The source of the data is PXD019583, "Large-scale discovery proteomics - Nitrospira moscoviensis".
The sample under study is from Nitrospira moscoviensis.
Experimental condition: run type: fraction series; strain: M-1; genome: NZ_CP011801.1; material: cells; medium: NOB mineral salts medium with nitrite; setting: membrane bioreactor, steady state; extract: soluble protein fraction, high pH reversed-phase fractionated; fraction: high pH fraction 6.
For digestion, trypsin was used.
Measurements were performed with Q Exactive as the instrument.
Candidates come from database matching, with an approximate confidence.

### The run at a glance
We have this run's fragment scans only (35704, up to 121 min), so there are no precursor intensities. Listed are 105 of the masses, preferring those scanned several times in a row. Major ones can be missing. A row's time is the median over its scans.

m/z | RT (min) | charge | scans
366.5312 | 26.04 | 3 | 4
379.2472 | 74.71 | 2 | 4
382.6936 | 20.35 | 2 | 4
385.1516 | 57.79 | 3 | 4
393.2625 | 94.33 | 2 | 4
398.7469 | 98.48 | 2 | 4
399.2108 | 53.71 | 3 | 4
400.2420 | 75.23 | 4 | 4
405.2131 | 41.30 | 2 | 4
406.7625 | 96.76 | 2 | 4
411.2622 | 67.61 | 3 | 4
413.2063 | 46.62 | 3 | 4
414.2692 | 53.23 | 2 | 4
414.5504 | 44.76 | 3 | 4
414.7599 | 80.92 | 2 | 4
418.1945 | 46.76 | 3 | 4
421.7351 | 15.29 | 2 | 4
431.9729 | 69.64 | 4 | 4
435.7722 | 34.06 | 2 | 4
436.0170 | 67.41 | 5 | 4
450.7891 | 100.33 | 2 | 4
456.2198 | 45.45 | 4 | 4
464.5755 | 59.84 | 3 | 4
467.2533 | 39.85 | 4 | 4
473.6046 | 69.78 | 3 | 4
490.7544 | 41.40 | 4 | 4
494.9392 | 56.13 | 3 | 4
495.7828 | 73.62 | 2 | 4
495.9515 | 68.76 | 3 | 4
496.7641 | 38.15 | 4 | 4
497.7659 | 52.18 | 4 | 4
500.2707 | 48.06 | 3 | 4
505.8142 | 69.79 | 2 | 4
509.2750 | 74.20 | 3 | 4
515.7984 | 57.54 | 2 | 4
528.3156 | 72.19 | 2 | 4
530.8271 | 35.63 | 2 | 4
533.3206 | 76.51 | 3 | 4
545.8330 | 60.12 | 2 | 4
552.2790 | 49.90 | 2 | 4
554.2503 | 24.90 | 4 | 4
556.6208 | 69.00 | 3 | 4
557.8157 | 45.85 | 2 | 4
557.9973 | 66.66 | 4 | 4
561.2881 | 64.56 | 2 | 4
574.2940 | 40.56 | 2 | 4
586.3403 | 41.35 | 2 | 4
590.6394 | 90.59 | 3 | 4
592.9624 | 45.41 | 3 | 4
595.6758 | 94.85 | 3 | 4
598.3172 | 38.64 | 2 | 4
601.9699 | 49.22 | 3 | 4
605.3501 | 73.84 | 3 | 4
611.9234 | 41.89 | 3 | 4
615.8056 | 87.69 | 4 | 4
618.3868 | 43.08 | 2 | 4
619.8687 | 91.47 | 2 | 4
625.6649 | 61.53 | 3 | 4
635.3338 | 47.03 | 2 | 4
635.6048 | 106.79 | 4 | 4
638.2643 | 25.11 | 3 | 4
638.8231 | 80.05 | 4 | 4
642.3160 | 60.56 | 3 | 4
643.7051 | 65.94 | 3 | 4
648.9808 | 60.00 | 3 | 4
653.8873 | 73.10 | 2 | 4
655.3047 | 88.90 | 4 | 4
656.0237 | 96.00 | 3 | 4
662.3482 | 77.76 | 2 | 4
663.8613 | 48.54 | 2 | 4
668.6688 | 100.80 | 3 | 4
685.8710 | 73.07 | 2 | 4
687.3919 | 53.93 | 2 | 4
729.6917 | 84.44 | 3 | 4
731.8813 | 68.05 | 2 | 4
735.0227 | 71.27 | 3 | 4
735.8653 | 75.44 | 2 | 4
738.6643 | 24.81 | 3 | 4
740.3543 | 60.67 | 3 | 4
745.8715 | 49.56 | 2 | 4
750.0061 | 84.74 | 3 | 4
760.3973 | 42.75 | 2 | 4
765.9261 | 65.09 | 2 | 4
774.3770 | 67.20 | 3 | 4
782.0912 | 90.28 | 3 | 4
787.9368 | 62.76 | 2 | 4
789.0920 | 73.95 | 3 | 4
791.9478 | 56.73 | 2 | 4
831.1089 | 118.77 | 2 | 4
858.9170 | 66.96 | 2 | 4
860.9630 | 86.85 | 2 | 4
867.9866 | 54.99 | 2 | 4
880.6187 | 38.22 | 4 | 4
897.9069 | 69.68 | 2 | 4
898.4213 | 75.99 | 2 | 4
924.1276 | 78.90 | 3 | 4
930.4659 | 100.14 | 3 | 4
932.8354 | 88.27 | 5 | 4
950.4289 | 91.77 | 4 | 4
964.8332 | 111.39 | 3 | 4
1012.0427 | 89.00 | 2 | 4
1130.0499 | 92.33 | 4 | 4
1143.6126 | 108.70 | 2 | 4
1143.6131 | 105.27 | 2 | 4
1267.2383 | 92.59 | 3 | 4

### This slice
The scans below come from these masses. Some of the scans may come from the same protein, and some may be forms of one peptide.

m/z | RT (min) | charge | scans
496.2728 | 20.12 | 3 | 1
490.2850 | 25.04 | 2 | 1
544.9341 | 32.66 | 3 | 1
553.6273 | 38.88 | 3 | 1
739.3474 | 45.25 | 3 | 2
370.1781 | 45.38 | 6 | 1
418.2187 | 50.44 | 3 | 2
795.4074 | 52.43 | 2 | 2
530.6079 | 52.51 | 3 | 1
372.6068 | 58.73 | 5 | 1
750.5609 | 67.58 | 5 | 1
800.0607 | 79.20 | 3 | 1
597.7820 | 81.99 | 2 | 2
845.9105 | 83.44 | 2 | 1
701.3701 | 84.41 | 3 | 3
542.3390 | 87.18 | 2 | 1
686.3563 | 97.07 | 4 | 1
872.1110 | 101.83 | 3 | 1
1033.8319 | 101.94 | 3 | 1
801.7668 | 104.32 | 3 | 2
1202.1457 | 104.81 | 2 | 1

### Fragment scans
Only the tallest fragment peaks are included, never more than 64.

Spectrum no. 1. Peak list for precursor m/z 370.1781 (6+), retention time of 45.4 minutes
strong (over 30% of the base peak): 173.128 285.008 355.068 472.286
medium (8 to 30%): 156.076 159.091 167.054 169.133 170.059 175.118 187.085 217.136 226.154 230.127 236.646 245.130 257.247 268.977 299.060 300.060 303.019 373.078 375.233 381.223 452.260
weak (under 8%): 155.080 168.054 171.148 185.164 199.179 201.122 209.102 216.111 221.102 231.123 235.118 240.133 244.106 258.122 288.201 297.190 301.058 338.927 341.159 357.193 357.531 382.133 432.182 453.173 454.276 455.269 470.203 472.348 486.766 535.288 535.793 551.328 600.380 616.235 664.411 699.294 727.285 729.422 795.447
Sequence: AWYDEHAHHPGWEKPSLR, confident
Ion assignments: 175.118: y(1), 288.201: y(2), 375.233: y(3), 472.286: y(4), 236.646: y(4)^2, 600.380: y(5), 729.422: y(6), 486.766: y(8)^2, 535.288: y(9)^2, 357.193: y(9)^3, 258.122: b(2), 454.276: y(4)-H2O, 230.127: a(2), 341.159: int. PGW, 382.133: int. DEH, 453.173: int. DEHA, 470.203: int. PGWE, 159.091: W immonium, 357.531: y(9)^3+i, 535.793: y(9)^2+i

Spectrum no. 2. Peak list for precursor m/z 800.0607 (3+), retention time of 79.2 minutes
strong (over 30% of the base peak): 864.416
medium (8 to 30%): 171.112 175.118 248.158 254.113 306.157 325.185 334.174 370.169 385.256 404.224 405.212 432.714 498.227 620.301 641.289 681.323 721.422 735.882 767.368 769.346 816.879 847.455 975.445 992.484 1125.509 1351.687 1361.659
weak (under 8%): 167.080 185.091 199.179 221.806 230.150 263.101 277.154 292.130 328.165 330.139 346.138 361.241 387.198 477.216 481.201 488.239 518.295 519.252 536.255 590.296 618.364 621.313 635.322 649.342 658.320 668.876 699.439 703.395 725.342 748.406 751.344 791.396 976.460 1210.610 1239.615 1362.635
Sequence: VAM(ox)GYLLPSSPSGQQPFTDQTR via the M+2 peak, leaning; or VAMGYLLP(ox)SSPSGQQPFTDQTR via the M+2 peak, doubtful
Localization is not certain.
Ion assignments for the leading candidate: 175.118: y(1), 404.224: y(3), 519.252: y(4), 620.301: y(5), 767.368: y(6), 864.416: y(7), 432.714: y(7)^2, 992.484: y(8), 1361.659: y(12), 681.323: y(12)^2, 816.879: y(15)^2, 171.112: b(2), 387.198: y(3)-NH3, 975.445: y(8)-NH3, 488.239: y(8)-NH3^2, 167.080: int. PS-H2O, 185.091: int. PS, 277.154: int. YL, 334.174: int. GYL, 370.169: int. PSGQ, 498.227: int. PSGQQ

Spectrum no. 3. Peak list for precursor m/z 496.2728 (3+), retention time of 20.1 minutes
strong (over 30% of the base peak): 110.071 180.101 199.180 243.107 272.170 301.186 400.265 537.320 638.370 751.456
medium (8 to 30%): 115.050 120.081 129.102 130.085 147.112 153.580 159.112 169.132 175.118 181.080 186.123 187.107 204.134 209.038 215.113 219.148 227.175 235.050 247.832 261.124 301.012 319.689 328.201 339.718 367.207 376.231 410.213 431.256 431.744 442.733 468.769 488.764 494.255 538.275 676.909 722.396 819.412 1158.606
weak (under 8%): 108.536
Sequence: LLSVSPAHQGHGVGK, fairly confident
Ion assignments: 147.112: y(1), 204.134: y(2), 819.412: y(8), 410.213: y(8)^2, 494.255: y(10)^2, 227.175: b(2), 129.102: y(1)-H2O, 130.085: y(1)-NH3, 186.123: y(2)-H2O, 187.107: y(2)-NH3, 199.180: a(2), 110.071: H immonium

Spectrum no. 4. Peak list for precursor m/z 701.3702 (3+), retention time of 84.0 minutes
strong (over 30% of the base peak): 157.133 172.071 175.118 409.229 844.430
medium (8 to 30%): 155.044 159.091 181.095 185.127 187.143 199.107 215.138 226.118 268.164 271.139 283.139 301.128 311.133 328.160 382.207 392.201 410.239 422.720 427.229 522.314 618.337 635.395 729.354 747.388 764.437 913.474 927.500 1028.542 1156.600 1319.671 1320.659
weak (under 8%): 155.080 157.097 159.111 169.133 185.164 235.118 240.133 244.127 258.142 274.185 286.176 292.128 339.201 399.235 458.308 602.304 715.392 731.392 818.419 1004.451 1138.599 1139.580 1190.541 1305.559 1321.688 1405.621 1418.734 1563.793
Sequence: GNVGVIGSVYQTYELIPHR, confident
Ion assignments: 175.118: y(1), 409.229: y(3), 522.314: y(4), 635.395: y(5), 764.437: y(6), 927.500: y(7), 1028.542: y(8), 1156.600: y(9), 1319.671: y(10), 1418.734: y(11), 172.071: b(2), 271.139: b(3), 328.160: b(4), 427.229: b(5), 392.201: y(3)-NH3, 1138.599: y(9)-H2O, 1139.580: y(9)-NH3, 155.044: b(2)-NH3, 311.133: b(4)-NH3, 1320.659: b(13)-H2O, 399.235: a(5), 157.097: int. VG, 226.118: int. GSV-H2O, 235.118: int. PH, 240.133: int. IGS-H2O, 244.127: int. GSV, 258.142: int. IGS, 292.128: int. YQ
Probable co-eluting peptide: ALTLYHVDWC(cam)PEC(cam)ALVR, charge 3, m/z 701.67; its peaks: 185.127: b(2), 274.185: y(2), 286.176: b(3), 458.308: y(4), 618.337: y(5), 844.430: y(7), 913.474: b(8), 1190.541: y(9), 1305.559: y(10)

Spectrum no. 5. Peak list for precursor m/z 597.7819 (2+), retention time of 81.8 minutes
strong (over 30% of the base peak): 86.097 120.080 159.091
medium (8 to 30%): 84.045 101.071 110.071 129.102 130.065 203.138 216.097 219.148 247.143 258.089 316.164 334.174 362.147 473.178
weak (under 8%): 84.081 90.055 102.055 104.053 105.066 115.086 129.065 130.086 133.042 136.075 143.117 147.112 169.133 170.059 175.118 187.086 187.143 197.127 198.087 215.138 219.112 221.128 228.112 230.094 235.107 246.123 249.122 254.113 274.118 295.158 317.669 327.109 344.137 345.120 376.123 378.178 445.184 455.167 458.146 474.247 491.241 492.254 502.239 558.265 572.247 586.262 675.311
Sequence: VFSWPC(cam)SQIA, confident
Ion assignments: 90.055: y(1), 203.138: y(2), 675.311: y(6), 247.143: b(2), 334.174: b(3), 316.164: b(3)-H2O, 502.239: b(4)-H2O, 219.148: a(2), 198.087: int. SQ-H2O, 216.097: int. SQ, 230.094: int. PC(cam)-CO, 235.107: int. FS, 246.123: int. SW-CO, 258.089: int. PC(cam), 274.118: int. SW, 327.109: int. PC(cam)S-H2O, 345.120: int. PC(cam)S, 473.178: int. PC(cam)SQ, 586.262: int. PC(cam)SQI, 84.045: Q-NH3 immonium, 86.097: L/I immonium, 101.071: Q immonium, 120.080: F immonium, 133.042: C(cam) immonium, 159.091: W immonium

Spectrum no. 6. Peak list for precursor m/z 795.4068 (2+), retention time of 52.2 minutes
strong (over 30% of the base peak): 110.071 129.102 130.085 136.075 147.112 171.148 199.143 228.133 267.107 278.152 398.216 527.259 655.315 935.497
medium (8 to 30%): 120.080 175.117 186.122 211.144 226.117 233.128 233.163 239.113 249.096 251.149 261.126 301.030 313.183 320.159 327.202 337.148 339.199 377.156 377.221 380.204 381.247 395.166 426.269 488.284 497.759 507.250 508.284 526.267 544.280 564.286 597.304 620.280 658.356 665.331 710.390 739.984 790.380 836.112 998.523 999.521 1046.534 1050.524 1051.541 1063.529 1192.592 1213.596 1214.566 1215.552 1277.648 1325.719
Sequence: FLHEQPQLGYVMK, confident
Ion assignments: 147.112: y(1), 278.152: y(2), 377.221: y(3), 597.304: y(5), 710.390: y(6), 935.497: y(8), 1192.592: y(10), 665.331: y(11)^2, 398.216: b(3), 527.259: b(4), 655.315: b(5), 1050.524: b(9), 1213.596: b(10), 129.102: y(1)-H2O, 130.085: y(1)-NH3, 261.126: y(2)-NH3, 1046.534: y(9)-NH3, 380.204: b(3)-H2O, 233.163: a(2), 226.117: int. QP, 239.113: int. HE-CO, 249.096: int. HE-H2O, 251.149: int. LH, 267.107: int. HE, 320.159: int. GYV, 339.199: int. PQL, 377.156: int. HEQ-H2O, 395.166: int. HEQ, 658.356: int. PQLGYV, 110.071: H immonium, 120.080: F immonium, 136.075: Y immonium

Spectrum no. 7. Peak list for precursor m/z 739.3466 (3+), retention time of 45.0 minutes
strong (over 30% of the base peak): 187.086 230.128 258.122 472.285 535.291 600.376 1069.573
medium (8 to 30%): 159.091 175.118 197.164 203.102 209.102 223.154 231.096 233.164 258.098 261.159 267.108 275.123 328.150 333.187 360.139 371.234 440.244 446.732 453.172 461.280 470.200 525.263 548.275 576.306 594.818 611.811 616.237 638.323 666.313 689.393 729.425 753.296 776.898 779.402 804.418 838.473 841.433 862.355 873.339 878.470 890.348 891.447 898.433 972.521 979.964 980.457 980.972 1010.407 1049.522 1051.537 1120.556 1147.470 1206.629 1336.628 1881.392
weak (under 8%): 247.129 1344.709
Same neutral mass as scan 1, at another charge and at about the same time. Recurring here: scan 1's b(2), y(1), y(4), y(5), y(6) and y(9)^2.
Sequence: AWYDEHAHHPGWEKPSLR, confident
Ion assignments: 175.118: y(1), 472.285: y(4), 600.376: y(5), 729.425: y(6), 972.521: y(8), 1069.573: y(9), 535.291: y(9)^2, 1206.629: y(10), 898.433: y(15)^2, 979.964: y(16)^2, 258.122: b(2), 873.339: b(7), 1010.407: b(8), 1147.470: b(9), 594.818: y(10)-H2O^2, 230.128: a(2), 209.102: int. HA, 247.129: int. HH-CO, 267.108: int. EH, 275.123: int. HH, 453.172: int. DEHA, 470.200: int. PGWE, 159.091: W immonium, 980.457: y(16)^2+i

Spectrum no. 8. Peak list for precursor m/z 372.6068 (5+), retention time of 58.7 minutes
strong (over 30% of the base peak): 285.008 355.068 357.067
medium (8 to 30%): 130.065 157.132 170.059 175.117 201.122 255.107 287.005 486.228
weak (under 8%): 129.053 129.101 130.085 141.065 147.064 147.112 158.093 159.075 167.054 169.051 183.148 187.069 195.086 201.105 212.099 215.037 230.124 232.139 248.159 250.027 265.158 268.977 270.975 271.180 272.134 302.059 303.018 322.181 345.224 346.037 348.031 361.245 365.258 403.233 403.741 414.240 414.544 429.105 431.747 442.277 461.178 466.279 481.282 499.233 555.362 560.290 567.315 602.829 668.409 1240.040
Sequence: DRVDIADIVGHHVALTK, fairly confident
Ion assignments: 147.112: y(1), 248.159: y(2), 361.245: y(3), 668.409: y(6), 403.233: y(7)^2, 431.747: y(8)^2, 481.282: y(9)^2, 272.134: b(2), 486.228: b(4), 129.101: y(1)-H2O, 130.085: y(1)-NH3, 255.107: b(2)-NH3

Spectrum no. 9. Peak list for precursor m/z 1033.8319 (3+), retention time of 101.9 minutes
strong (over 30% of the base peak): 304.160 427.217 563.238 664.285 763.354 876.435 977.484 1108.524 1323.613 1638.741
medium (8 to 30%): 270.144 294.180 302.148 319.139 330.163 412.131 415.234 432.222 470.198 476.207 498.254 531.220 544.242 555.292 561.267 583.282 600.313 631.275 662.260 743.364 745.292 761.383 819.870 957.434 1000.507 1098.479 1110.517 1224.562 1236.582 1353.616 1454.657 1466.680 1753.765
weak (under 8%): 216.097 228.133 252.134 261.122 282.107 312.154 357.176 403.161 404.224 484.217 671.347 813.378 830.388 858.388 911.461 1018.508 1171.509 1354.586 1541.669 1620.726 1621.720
Sequence: GFNIESLSVAP(ox)TLDPSMSQMTIVTSGDER via the M+1 peak, fairly confident
Ion assignments: 304.160: y(2), 476.207: y(4), 563.238: y(5), 664.285: y(6), 763.354: y(7), 876.435: y(8), 977.484: y(9), 1108.524: y(10), 1236.582: y(11), 1323.613: y(12), 1454.657: y(13), 1638.741: y(15), 819.870: y(15)^2, 1753.765: y(16), 319.139: b(3), 432.222: b(4), 561.267: b(5), 761.383: b(7), 1018.508: b(10), 1620.726: y(15)-H2O, 1621.720: y(15)-NH3, 544.242: b(5)-NH3, 631.275: b(6)-NH3, 743.364: b(7)-H2O, 1000.507: b(10)-H2O, 404.224: a(4), 216.097: int. SQ, 228.133: int. NI, 312.154: int. IES-H2O, 330.163: int. IES, 357.176: int. NIE, 403.161: int. PSMS, 427.217: int. TLDP, 531.220: int. PSMSQ, 662.260: int. PSMSQM

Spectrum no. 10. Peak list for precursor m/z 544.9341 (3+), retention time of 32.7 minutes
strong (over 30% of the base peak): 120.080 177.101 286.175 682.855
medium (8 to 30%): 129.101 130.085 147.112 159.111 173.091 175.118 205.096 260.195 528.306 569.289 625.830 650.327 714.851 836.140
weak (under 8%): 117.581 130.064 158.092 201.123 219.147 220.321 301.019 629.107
Sequence: unknown

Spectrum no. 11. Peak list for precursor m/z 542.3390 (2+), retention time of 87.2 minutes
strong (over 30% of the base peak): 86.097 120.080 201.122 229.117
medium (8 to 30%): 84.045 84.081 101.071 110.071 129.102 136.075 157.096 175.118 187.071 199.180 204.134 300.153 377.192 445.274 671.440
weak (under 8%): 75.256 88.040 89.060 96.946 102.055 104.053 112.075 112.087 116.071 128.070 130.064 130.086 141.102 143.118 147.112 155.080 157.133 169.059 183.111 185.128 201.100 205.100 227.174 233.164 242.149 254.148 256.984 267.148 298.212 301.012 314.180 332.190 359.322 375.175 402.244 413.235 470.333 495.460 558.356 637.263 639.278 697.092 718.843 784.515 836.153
Sequence: DLALLLLQGK, confident
Ion assignments: 147.112: y(1), 204.134: y(2), 332.190: y(3), 445.274: y(4), 558.356: y(5), 671.440: y(6), 784.515: y(7), 229.117: b(2), 300.153: b(3), 413.235: b(4), 129.102: y(1)-H2O, 130.086: y(1)-NH3, 314.180: y(3)-H2O, 88.040: a(1), 201.122: a(2), 157.133: int. LA-CO, 185.128: int. LA, 199.180: int. LL-CO, 227.174: int. LL, 242.149: int. LQ, 298.212: int. LAL, 84.045: Q-NH3 immonium, 84.081: K-NH3 immonium, 86.097: L/I immonium, 101.071: Q immonium

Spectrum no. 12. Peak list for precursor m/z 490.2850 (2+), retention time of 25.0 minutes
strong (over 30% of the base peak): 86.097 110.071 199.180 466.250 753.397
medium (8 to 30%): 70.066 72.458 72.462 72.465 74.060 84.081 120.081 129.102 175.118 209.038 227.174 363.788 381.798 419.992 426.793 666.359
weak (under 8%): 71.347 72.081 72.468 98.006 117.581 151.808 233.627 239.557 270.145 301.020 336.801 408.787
Sequence: LLSSLPGHR, confident
Ion assignments: 175.118: y(1), 466.250: y(4), 233.627: y(4)^2, 666.359: y(6), 753.397: y(7), 227.174: b(2), 199.180: a(2), 70.066: P immonium, 86.097: L/I immonium, 110.071: H immonium

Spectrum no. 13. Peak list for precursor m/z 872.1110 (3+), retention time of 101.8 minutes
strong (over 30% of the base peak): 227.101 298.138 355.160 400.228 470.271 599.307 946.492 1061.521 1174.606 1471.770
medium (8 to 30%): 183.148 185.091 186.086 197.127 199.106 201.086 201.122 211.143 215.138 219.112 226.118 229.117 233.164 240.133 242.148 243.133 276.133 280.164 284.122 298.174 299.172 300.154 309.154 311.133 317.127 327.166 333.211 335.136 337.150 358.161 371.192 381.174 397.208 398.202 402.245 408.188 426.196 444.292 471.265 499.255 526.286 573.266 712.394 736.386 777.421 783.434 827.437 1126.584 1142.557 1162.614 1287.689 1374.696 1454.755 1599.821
Sequence: AGPEAFAGLEAGAPSLLDYALEHSVK via the M+1 peak, confident
Ion assignments: 333.211: y(3), 470.271: y(4), 599.307: y(5), 712.394: y(6), 783.434: y(7), 946.492: y(8), 1061.521: y(9), 1174.606: y(10), 1287.689: y(11), 1471.770: y(13), 736.386: y(13)^2, 1599.821: y(15), 226.118: b(3), 355.160: b(4), 426.196: b(5), 573.266: b(6), 1454.755: y(13)-NH3, 337.150: b(4)-H2O, 408.188: b(5)-H2O, 327.166: a(4), 398.202: a(5), 185.091: int. PS, 199.106: int. PE-CO, 201.086: int. EA, 201.122: int. SL, 215.138: int. LE-CO, 219.112: int. AF, 227.101: int. PE, 229.117: int. LD, 242.148: int. AGL, 243.133: int. LE, 276.133: int. FAG, 280.164: int. PSL-H2O, 284.122: int. GPE, 298.138: int. PEA, 298.174: int. PSL, 300.154: int. GLE, 371.192: int. AGLE, 526.286: int. PSLLD

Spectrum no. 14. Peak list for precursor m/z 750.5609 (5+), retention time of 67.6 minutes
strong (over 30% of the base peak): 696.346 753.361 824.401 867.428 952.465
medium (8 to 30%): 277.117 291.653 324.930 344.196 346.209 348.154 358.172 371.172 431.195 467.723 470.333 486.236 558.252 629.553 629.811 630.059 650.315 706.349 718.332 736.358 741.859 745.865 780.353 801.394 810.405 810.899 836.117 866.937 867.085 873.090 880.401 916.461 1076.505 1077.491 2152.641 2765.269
Sequence: QVFEAAKPPKEWYVIHGADHNDTYQAGGGPYFR, tentative
Ion assignments: 291.653: y(4)^2, 696.346: y(6), 753.361: y(7), 824.401: y(8), 952.465: y(9), 358.172: b(3)-NH3, 486.236: b(4)-H2O, 558.252: b(5)-NH3, 348.154: int. FEA, 801.394: int. PPKEWY

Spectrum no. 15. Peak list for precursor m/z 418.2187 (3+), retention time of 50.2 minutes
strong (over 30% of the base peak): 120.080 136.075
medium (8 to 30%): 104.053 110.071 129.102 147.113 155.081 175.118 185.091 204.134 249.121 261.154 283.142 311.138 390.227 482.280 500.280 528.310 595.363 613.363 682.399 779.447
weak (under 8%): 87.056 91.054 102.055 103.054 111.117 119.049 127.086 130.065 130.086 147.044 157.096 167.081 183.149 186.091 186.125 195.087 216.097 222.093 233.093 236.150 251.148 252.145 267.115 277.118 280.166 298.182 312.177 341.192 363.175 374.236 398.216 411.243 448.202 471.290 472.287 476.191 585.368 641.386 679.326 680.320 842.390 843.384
Sequence: YFYPSLAVHR, confident
Ion assignments: 175.118: y(1), 312.177: y(2), 411.243: y(3), 482.280: y(4), 595.363: y(5), 298.182: y(5)^2, 682.399: y(6), 779.447: y(7), 390.227: y(7)^2, 311.138: b(2), 283.142: a(2), 157.096: int. PS-CO, 167.081: int. PS-H2O, 185.091: int. PS, 110.071: H immonium, 120.080: F immonium, 136.075: Y immonium
Probable co-eluting peptide: RLTELIGPLGGK, charge 3, m/z 418.59; its peaks: 147.113: y(1), 204.134: y(2), 261.154: y(3), 374.236: y(4), 471.290: y(5), 500.280: b(4), 528.310: y(6), 613.363: b(5)

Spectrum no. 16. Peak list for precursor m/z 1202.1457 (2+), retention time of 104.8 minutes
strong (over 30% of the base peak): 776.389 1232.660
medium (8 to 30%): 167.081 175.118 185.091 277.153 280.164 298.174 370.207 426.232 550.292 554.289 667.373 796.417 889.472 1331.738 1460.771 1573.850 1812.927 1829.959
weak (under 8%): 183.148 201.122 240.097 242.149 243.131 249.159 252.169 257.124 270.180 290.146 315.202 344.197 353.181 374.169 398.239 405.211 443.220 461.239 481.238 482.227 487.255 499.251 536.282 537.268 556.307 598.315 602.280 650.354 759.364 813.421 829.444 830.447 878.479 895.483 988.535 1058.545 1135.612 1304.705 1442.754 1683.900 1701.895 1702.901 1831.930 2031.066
Sequence: YLPSIQQLEVPFVLPEFIDR, confident
Ion assignments: 175.118: y(1), 290.146: y(2), 550.292: y(4), 776.389: y(6), 889.472: y(7), 988.535: y(8), 1135.612: y(9), 1232.660: y(10), 1331.738: y(11), 1460.771: y(12), 1573.850: y(13), 1701.895: y(14), 1829.959: y(15), 277.153: b(2), 461.239: b(4), 830.447: b(7), 759.364: y(6)-NH3, 1442.754: y(12)-H2O, 1683.900: y(14)-H2O, 1812.927: y(15)-NH3, 443.220: b(4)-H2O, 556.307: b(5)-H2O, 813.421: b(7)-NH3, 249.159: a(2), 167.081: int. PS-H2O, 185.091: int. PS, 201.122: int. SI, 242.149: int. IQ, 243.131: int. LE, 257.124: int. QQ, 280.164: int. LPS-H2O, 298.174: int. LPS, 344.197: int. VPF, 370.207: int. IQQ, 374.169: int. PEF, 426.232: int. PSIQ, 487.255: int. LPEF, 499.251: int. QQLE, 554.289: int. PSIQQ, 602.280: int. PEFID, 667.373: int. PSIQQL, 1702.901: y(14)+i

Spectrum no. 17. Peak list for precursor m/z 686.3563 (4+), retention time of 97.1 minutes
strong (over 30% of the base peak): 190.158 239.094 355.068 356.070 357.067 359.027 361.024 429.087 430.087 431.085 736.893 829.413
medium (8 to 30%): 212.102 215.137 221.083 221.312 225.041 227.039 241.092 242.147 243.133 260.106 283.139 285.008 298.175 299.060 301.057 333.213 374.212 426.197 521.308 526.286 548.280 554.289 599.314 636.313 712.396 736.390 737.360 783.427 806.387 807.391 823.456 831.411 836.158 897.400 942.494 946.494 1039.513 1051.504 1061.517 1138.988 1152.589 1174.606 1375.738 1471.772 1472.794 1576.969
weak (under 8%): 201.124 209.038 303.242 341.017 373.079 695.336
Sequence: KAGPEAFAGLEAGAPSLLDYALEHSVK via the M+1 peak, fairly confident
Ion assignments: 333.213: y(3), 599.314: y(5), 712.396: y(6), 783.427: y(7), 946.494: y(8), 1061.517: y(9), 1174.606: y(10), 1471.772: y(13), 736.390: y(13)^2, 554.289: b(6), 829.413: b(9), 942.494: b(10), 736.893: y(13)^2+i

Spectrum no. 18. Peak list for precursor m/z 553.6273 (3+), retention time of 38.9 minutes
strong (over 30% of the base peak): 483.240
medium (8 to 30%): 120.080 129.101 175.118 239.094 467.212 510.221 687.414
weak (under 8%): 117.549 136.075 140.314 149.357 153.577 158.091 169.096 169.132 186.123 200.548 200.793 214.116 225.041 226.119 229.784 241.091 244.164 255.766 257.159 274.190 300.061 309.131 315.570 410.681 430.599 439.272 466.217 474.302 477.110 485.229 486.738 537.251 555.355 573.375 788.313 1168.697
Sequence: IEHHAMGPVNVSIVR, leaning
Ion assignments: 175.118: y(1), 274.190: y(2), 474.302: y(4), 573.375: y(5), 687.414: y(6), 486.738: b(9)^2, 158.091: y(1)-NH3, 257.159: y(2)-NH3, 555.355: y(5)-H2O

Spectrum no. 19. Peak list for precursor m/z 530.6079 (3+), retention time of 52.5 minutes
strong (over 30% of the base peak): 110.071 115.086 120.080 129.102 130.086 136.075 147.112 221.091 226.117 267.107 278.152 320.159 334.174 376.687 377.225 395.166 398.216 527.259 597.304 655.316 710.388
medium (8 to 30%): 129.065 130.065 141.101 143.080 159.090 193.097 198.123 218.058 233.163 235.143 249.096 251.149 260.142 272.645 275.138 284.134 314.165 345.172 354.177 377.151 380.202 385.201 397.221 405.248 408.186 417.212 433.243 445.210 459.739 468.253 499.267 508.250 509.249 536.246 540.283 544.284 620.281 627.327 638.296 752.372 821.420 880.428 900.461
Same neutral mass as scan 6, in a different charge state and at about the same time. Recurring here: that scan's b(3), b(4), b(5), y(1), y(2), y(5) and y(6).
Sequence: FLHEQPQLGYVMK, confident
Ion assignments: 147.112: y(1), 278.152: y(2), 540.283: y(4), 597.304: y(5), 710.388: y(6), 468.253: y(8)^2, 398.216: b(3), 527.259: b(4), 655.316: b(5), 752.372: b(6), 376.687: b(6)^2, 880.428: b(7), 129.102: y(1)-H2O, 130.086: y(1)-NH3, 260.142: y(2)-H2O, 821.420: y(7)-NH3, 459.739: y(8)-NH3^2, 380.202: b(3)-H2O, 509.249: b(4)-H2O, 638.296: b(5)-NH3, 233.163: a(2), 499.267: a(4), 627.327: a(5), 193.097: int. GY-CO, 198.123: int. QP-CO, 221.091: int. GY, 226.117: int. QP, 249.096: int. HE-H2O, 251.149: int. LH, 267.107: int. HE, 320.159: int. GYV, 334.174: int. LGY, 354.177: int. QPQ, 395.166: int. HEQ, 433.243: int. LGYV, 508.250: int. LHEQ, 110.071: H immonium, 120.080: F immonium, 136.075: Y immonium

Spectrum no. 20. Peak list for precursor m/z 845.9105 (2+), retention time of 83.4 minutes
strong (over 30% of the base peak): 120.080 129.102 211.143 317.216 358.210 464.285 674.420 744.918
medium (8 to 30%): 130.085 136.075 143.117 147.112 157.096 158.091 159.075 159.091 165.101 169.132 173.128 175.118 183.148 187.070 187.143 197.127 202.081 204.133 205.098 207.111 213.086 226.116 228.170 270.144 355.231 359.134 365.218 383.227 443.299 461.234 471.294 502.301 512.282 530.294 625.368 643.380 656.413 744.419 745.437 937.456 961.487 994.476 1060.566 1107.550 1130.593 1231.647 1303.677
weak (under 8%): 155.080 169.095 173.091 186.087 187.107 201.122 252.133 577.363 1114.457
Sequence: DANSPVIGGWMTSSLR, fairly confident
Ion assignments: 175.118: y(1), 937.456: y(8), 994.476: y(9), 1107.550: y(10), 1303.677: y(12), 187.070: b(2), 158.091: y(1)-NH3, 358.210: y(3)-NH3, 159.075: a(2), 159.091: W immonium

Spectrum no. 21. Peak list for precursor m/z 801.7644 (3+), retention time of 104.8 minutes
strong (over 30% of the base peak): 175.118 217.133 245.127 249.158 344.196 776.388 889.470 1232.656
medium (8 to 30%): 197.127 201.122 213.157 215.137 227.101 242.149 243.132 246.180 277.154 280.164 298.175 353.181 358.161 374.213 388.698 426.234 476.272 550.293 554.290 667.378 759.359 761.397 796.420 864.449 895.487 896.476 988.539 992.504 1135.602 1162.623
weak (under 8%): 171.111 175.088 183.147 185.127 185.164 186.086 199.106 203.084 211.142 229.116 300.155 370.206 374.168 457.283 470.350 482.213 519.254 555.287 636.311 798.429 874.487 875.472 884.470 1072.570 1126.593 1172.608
Same neutral mass as scan 16, in a different charge state and at about the same time. Recurring here: that scan's b(2), y(1), y(4), y(6), y(7), y(8), y(9) and y(10).
Sequence: YLPSIQQLEVPFVLPEFIDR, confident
Ion assignments: 175.118: y(1), 550.293: y(4), 776.388: y(6), 388.698: y(6)^2, 889.470: y(7), 988.539: y(8), 1135.602: y(9), 1232.656: y(10), 277.154: b(2), 1072.570: b(9), 759.359: y(6)-NH3, 249.158: a(2), 183.147: int. LP-CO, 185.164: int. VL-CO, 197.127: int. VP, 199.106: int. PE-CO, 201.122: int. SI, 211.142: int. LP, 213.157: int. VL, 215.137: int. LE-CO, 217.133: int. PF-CO, 227.101: int. PE, 242.149: int. IQ, 243.132: int. LE, 245.127: int. PF, 280.164: int. LPS-H2O, 298.175: int. LPS, 344.196: int. VPF, 370.206: int. IQQ, 374.168: int. PEF, 426.234: int. PSIQ, 554.290: int. PSIQQ, 667.378: int. PSIQQL
Probable co-eluting peptide: LDEVKDALLEIGIQGMTVTEVK, charge 3, m/z 801.10; its peaks: 229.116: b(2), 246.180: y(2), 358.161: b(3), 476.272: y(4), 864.449: y(8), 884.470: b(8), 992.504: y(9), 1126.593: b(10)

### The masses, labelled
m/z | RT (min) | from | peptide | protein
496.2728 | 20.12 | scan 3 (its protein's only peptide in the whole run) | LLSVSPAHQGHGVGK | Putative acetyltransferase (A0A0K2GAI3) (rests on one peptide)
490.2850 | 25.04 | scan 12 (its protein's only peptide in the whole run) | LLSSLPGHR | Putative DeoR-family transcriptional regulator (A0A0K2GI39) (rests on one peptide)
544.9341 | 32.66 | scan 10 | no label | -
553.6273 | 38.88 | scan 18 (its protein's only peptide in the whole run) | IEHHAMGPVNVSIVR (uncertain) | DUF4412 domain-containing protein (A0A0K2GJ11), if the peptide is right (rests on one peptide)
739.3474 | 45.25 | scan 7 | AWYDEHAHHPGWEKPSLR | Nitrogen regulatory protein P-II (A0A0K2GGY9)
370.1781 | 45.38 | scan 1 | AWYDEHAHHPGWEKPSLR | Nitrogen regulatory protein P-II (A0A0K2GGY9)
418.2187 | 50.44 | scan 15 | YFYPSLAVHR | Glycosyltransferase 2-like domain-containing protein (A0A0K2GG16)
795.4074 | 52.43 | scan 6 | FLHEQPQLGYVMK | Glycosyltransferase 2-like domain-containing protein (A0A0K2GG16)
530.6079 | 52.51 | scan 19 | FLHEQPQLGYVMK | Glycosyltransferase 2-like domain-containing protein (A0A0K2GG16)
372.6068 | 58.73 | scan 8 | DRVDIADIVGHHVALTK | dnaG
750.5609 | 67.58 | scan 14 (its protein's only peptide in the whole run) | QVFEAAKPPKEWYVIHGADHNDTYQAGGGPYFR (uncertain) | Serine aminopeptidase S33 domain-containing protein (A0A0K2GJ96), if the peptide is right (rests on one peptide)
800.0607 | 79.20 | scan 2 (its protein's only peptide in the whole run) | VAM(ox)GYLLPSSPSGQQPFTDQTR via the M+2 peak (site uncertain) | DUF4331 domain-containing protein (A0A0K2G7U3) (rests on one peptide)
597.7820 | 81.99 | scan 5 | VFSWPC(cam)SQIA | Nitrogen regulatory protein P-II (A0A0K2GGY9)
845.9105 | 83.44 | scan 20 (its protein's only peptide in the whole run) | DANSPVIGGWMTSSLR | DUF4331 domain-containing protein (A0A0K2G7U3) (rests on one peptide)
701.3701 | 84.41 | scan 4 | GNVGVIGSVYQTYELIPHR | Transporter (A0A0K2GAS0)
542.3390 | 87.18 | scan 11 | DLALLLLQGK | dnaG
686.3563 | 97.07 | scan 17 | KAGPEAFAGLEAGAPSLLDYALEHSVK via the M+1 peak | dnaG
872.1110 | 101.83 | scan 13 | AGPEAFAGLEAGAPSLLDYALEHSVK via the M+1 peak | dnaG
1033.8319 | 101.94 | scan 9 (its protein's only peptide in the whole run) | GFNIESLSVAP(ox)TLDPSMSQMTIVTSGDER via the M+1 peak | ilvH (rests on one peptide)
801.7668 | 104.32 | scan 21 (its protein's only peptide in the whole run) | YLPSIQQLEVPFVLPEFIDR | Uncharacterized protein (A0A0K2GJV2) (rests on one peptide)
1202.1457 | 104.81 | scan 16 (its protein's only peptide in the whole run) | YLPSIQQLEVPFVLPEFIDR | Uncharacterized protein (A0A0K2GJV2) (rests on one peptide)

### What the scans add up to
- Scans 1, 5 and 7: 2 peptides of Nitrogen regulatory protein P-II (NITMOv2_3722, A0A0K2GGY9). These scans cover residues 74-101 of its 101 residues.
- Scans 2 and 20: 2 peptides of DUF4331 domain-containing protein (NITMOv2_0564, A0A0K2G7U3). These scans cover residues 277-292 and 460-481 of its 508 residues.
- Scans 6, 15 and 19: 2 peptides of Glycosyltransferase 2-like domain-containing protein (NITMOv2_3506, A0A0K2GG16). These scans cover residues 112-124 and 275-284 of its 341 residues.
- Scans 8, 11, 13 and 17: 4 peptides of DNA primase (dnaG, A0A0K2G8I1). These scans cover residues 16-32, 349-375 and 462-471 of its 606 residues.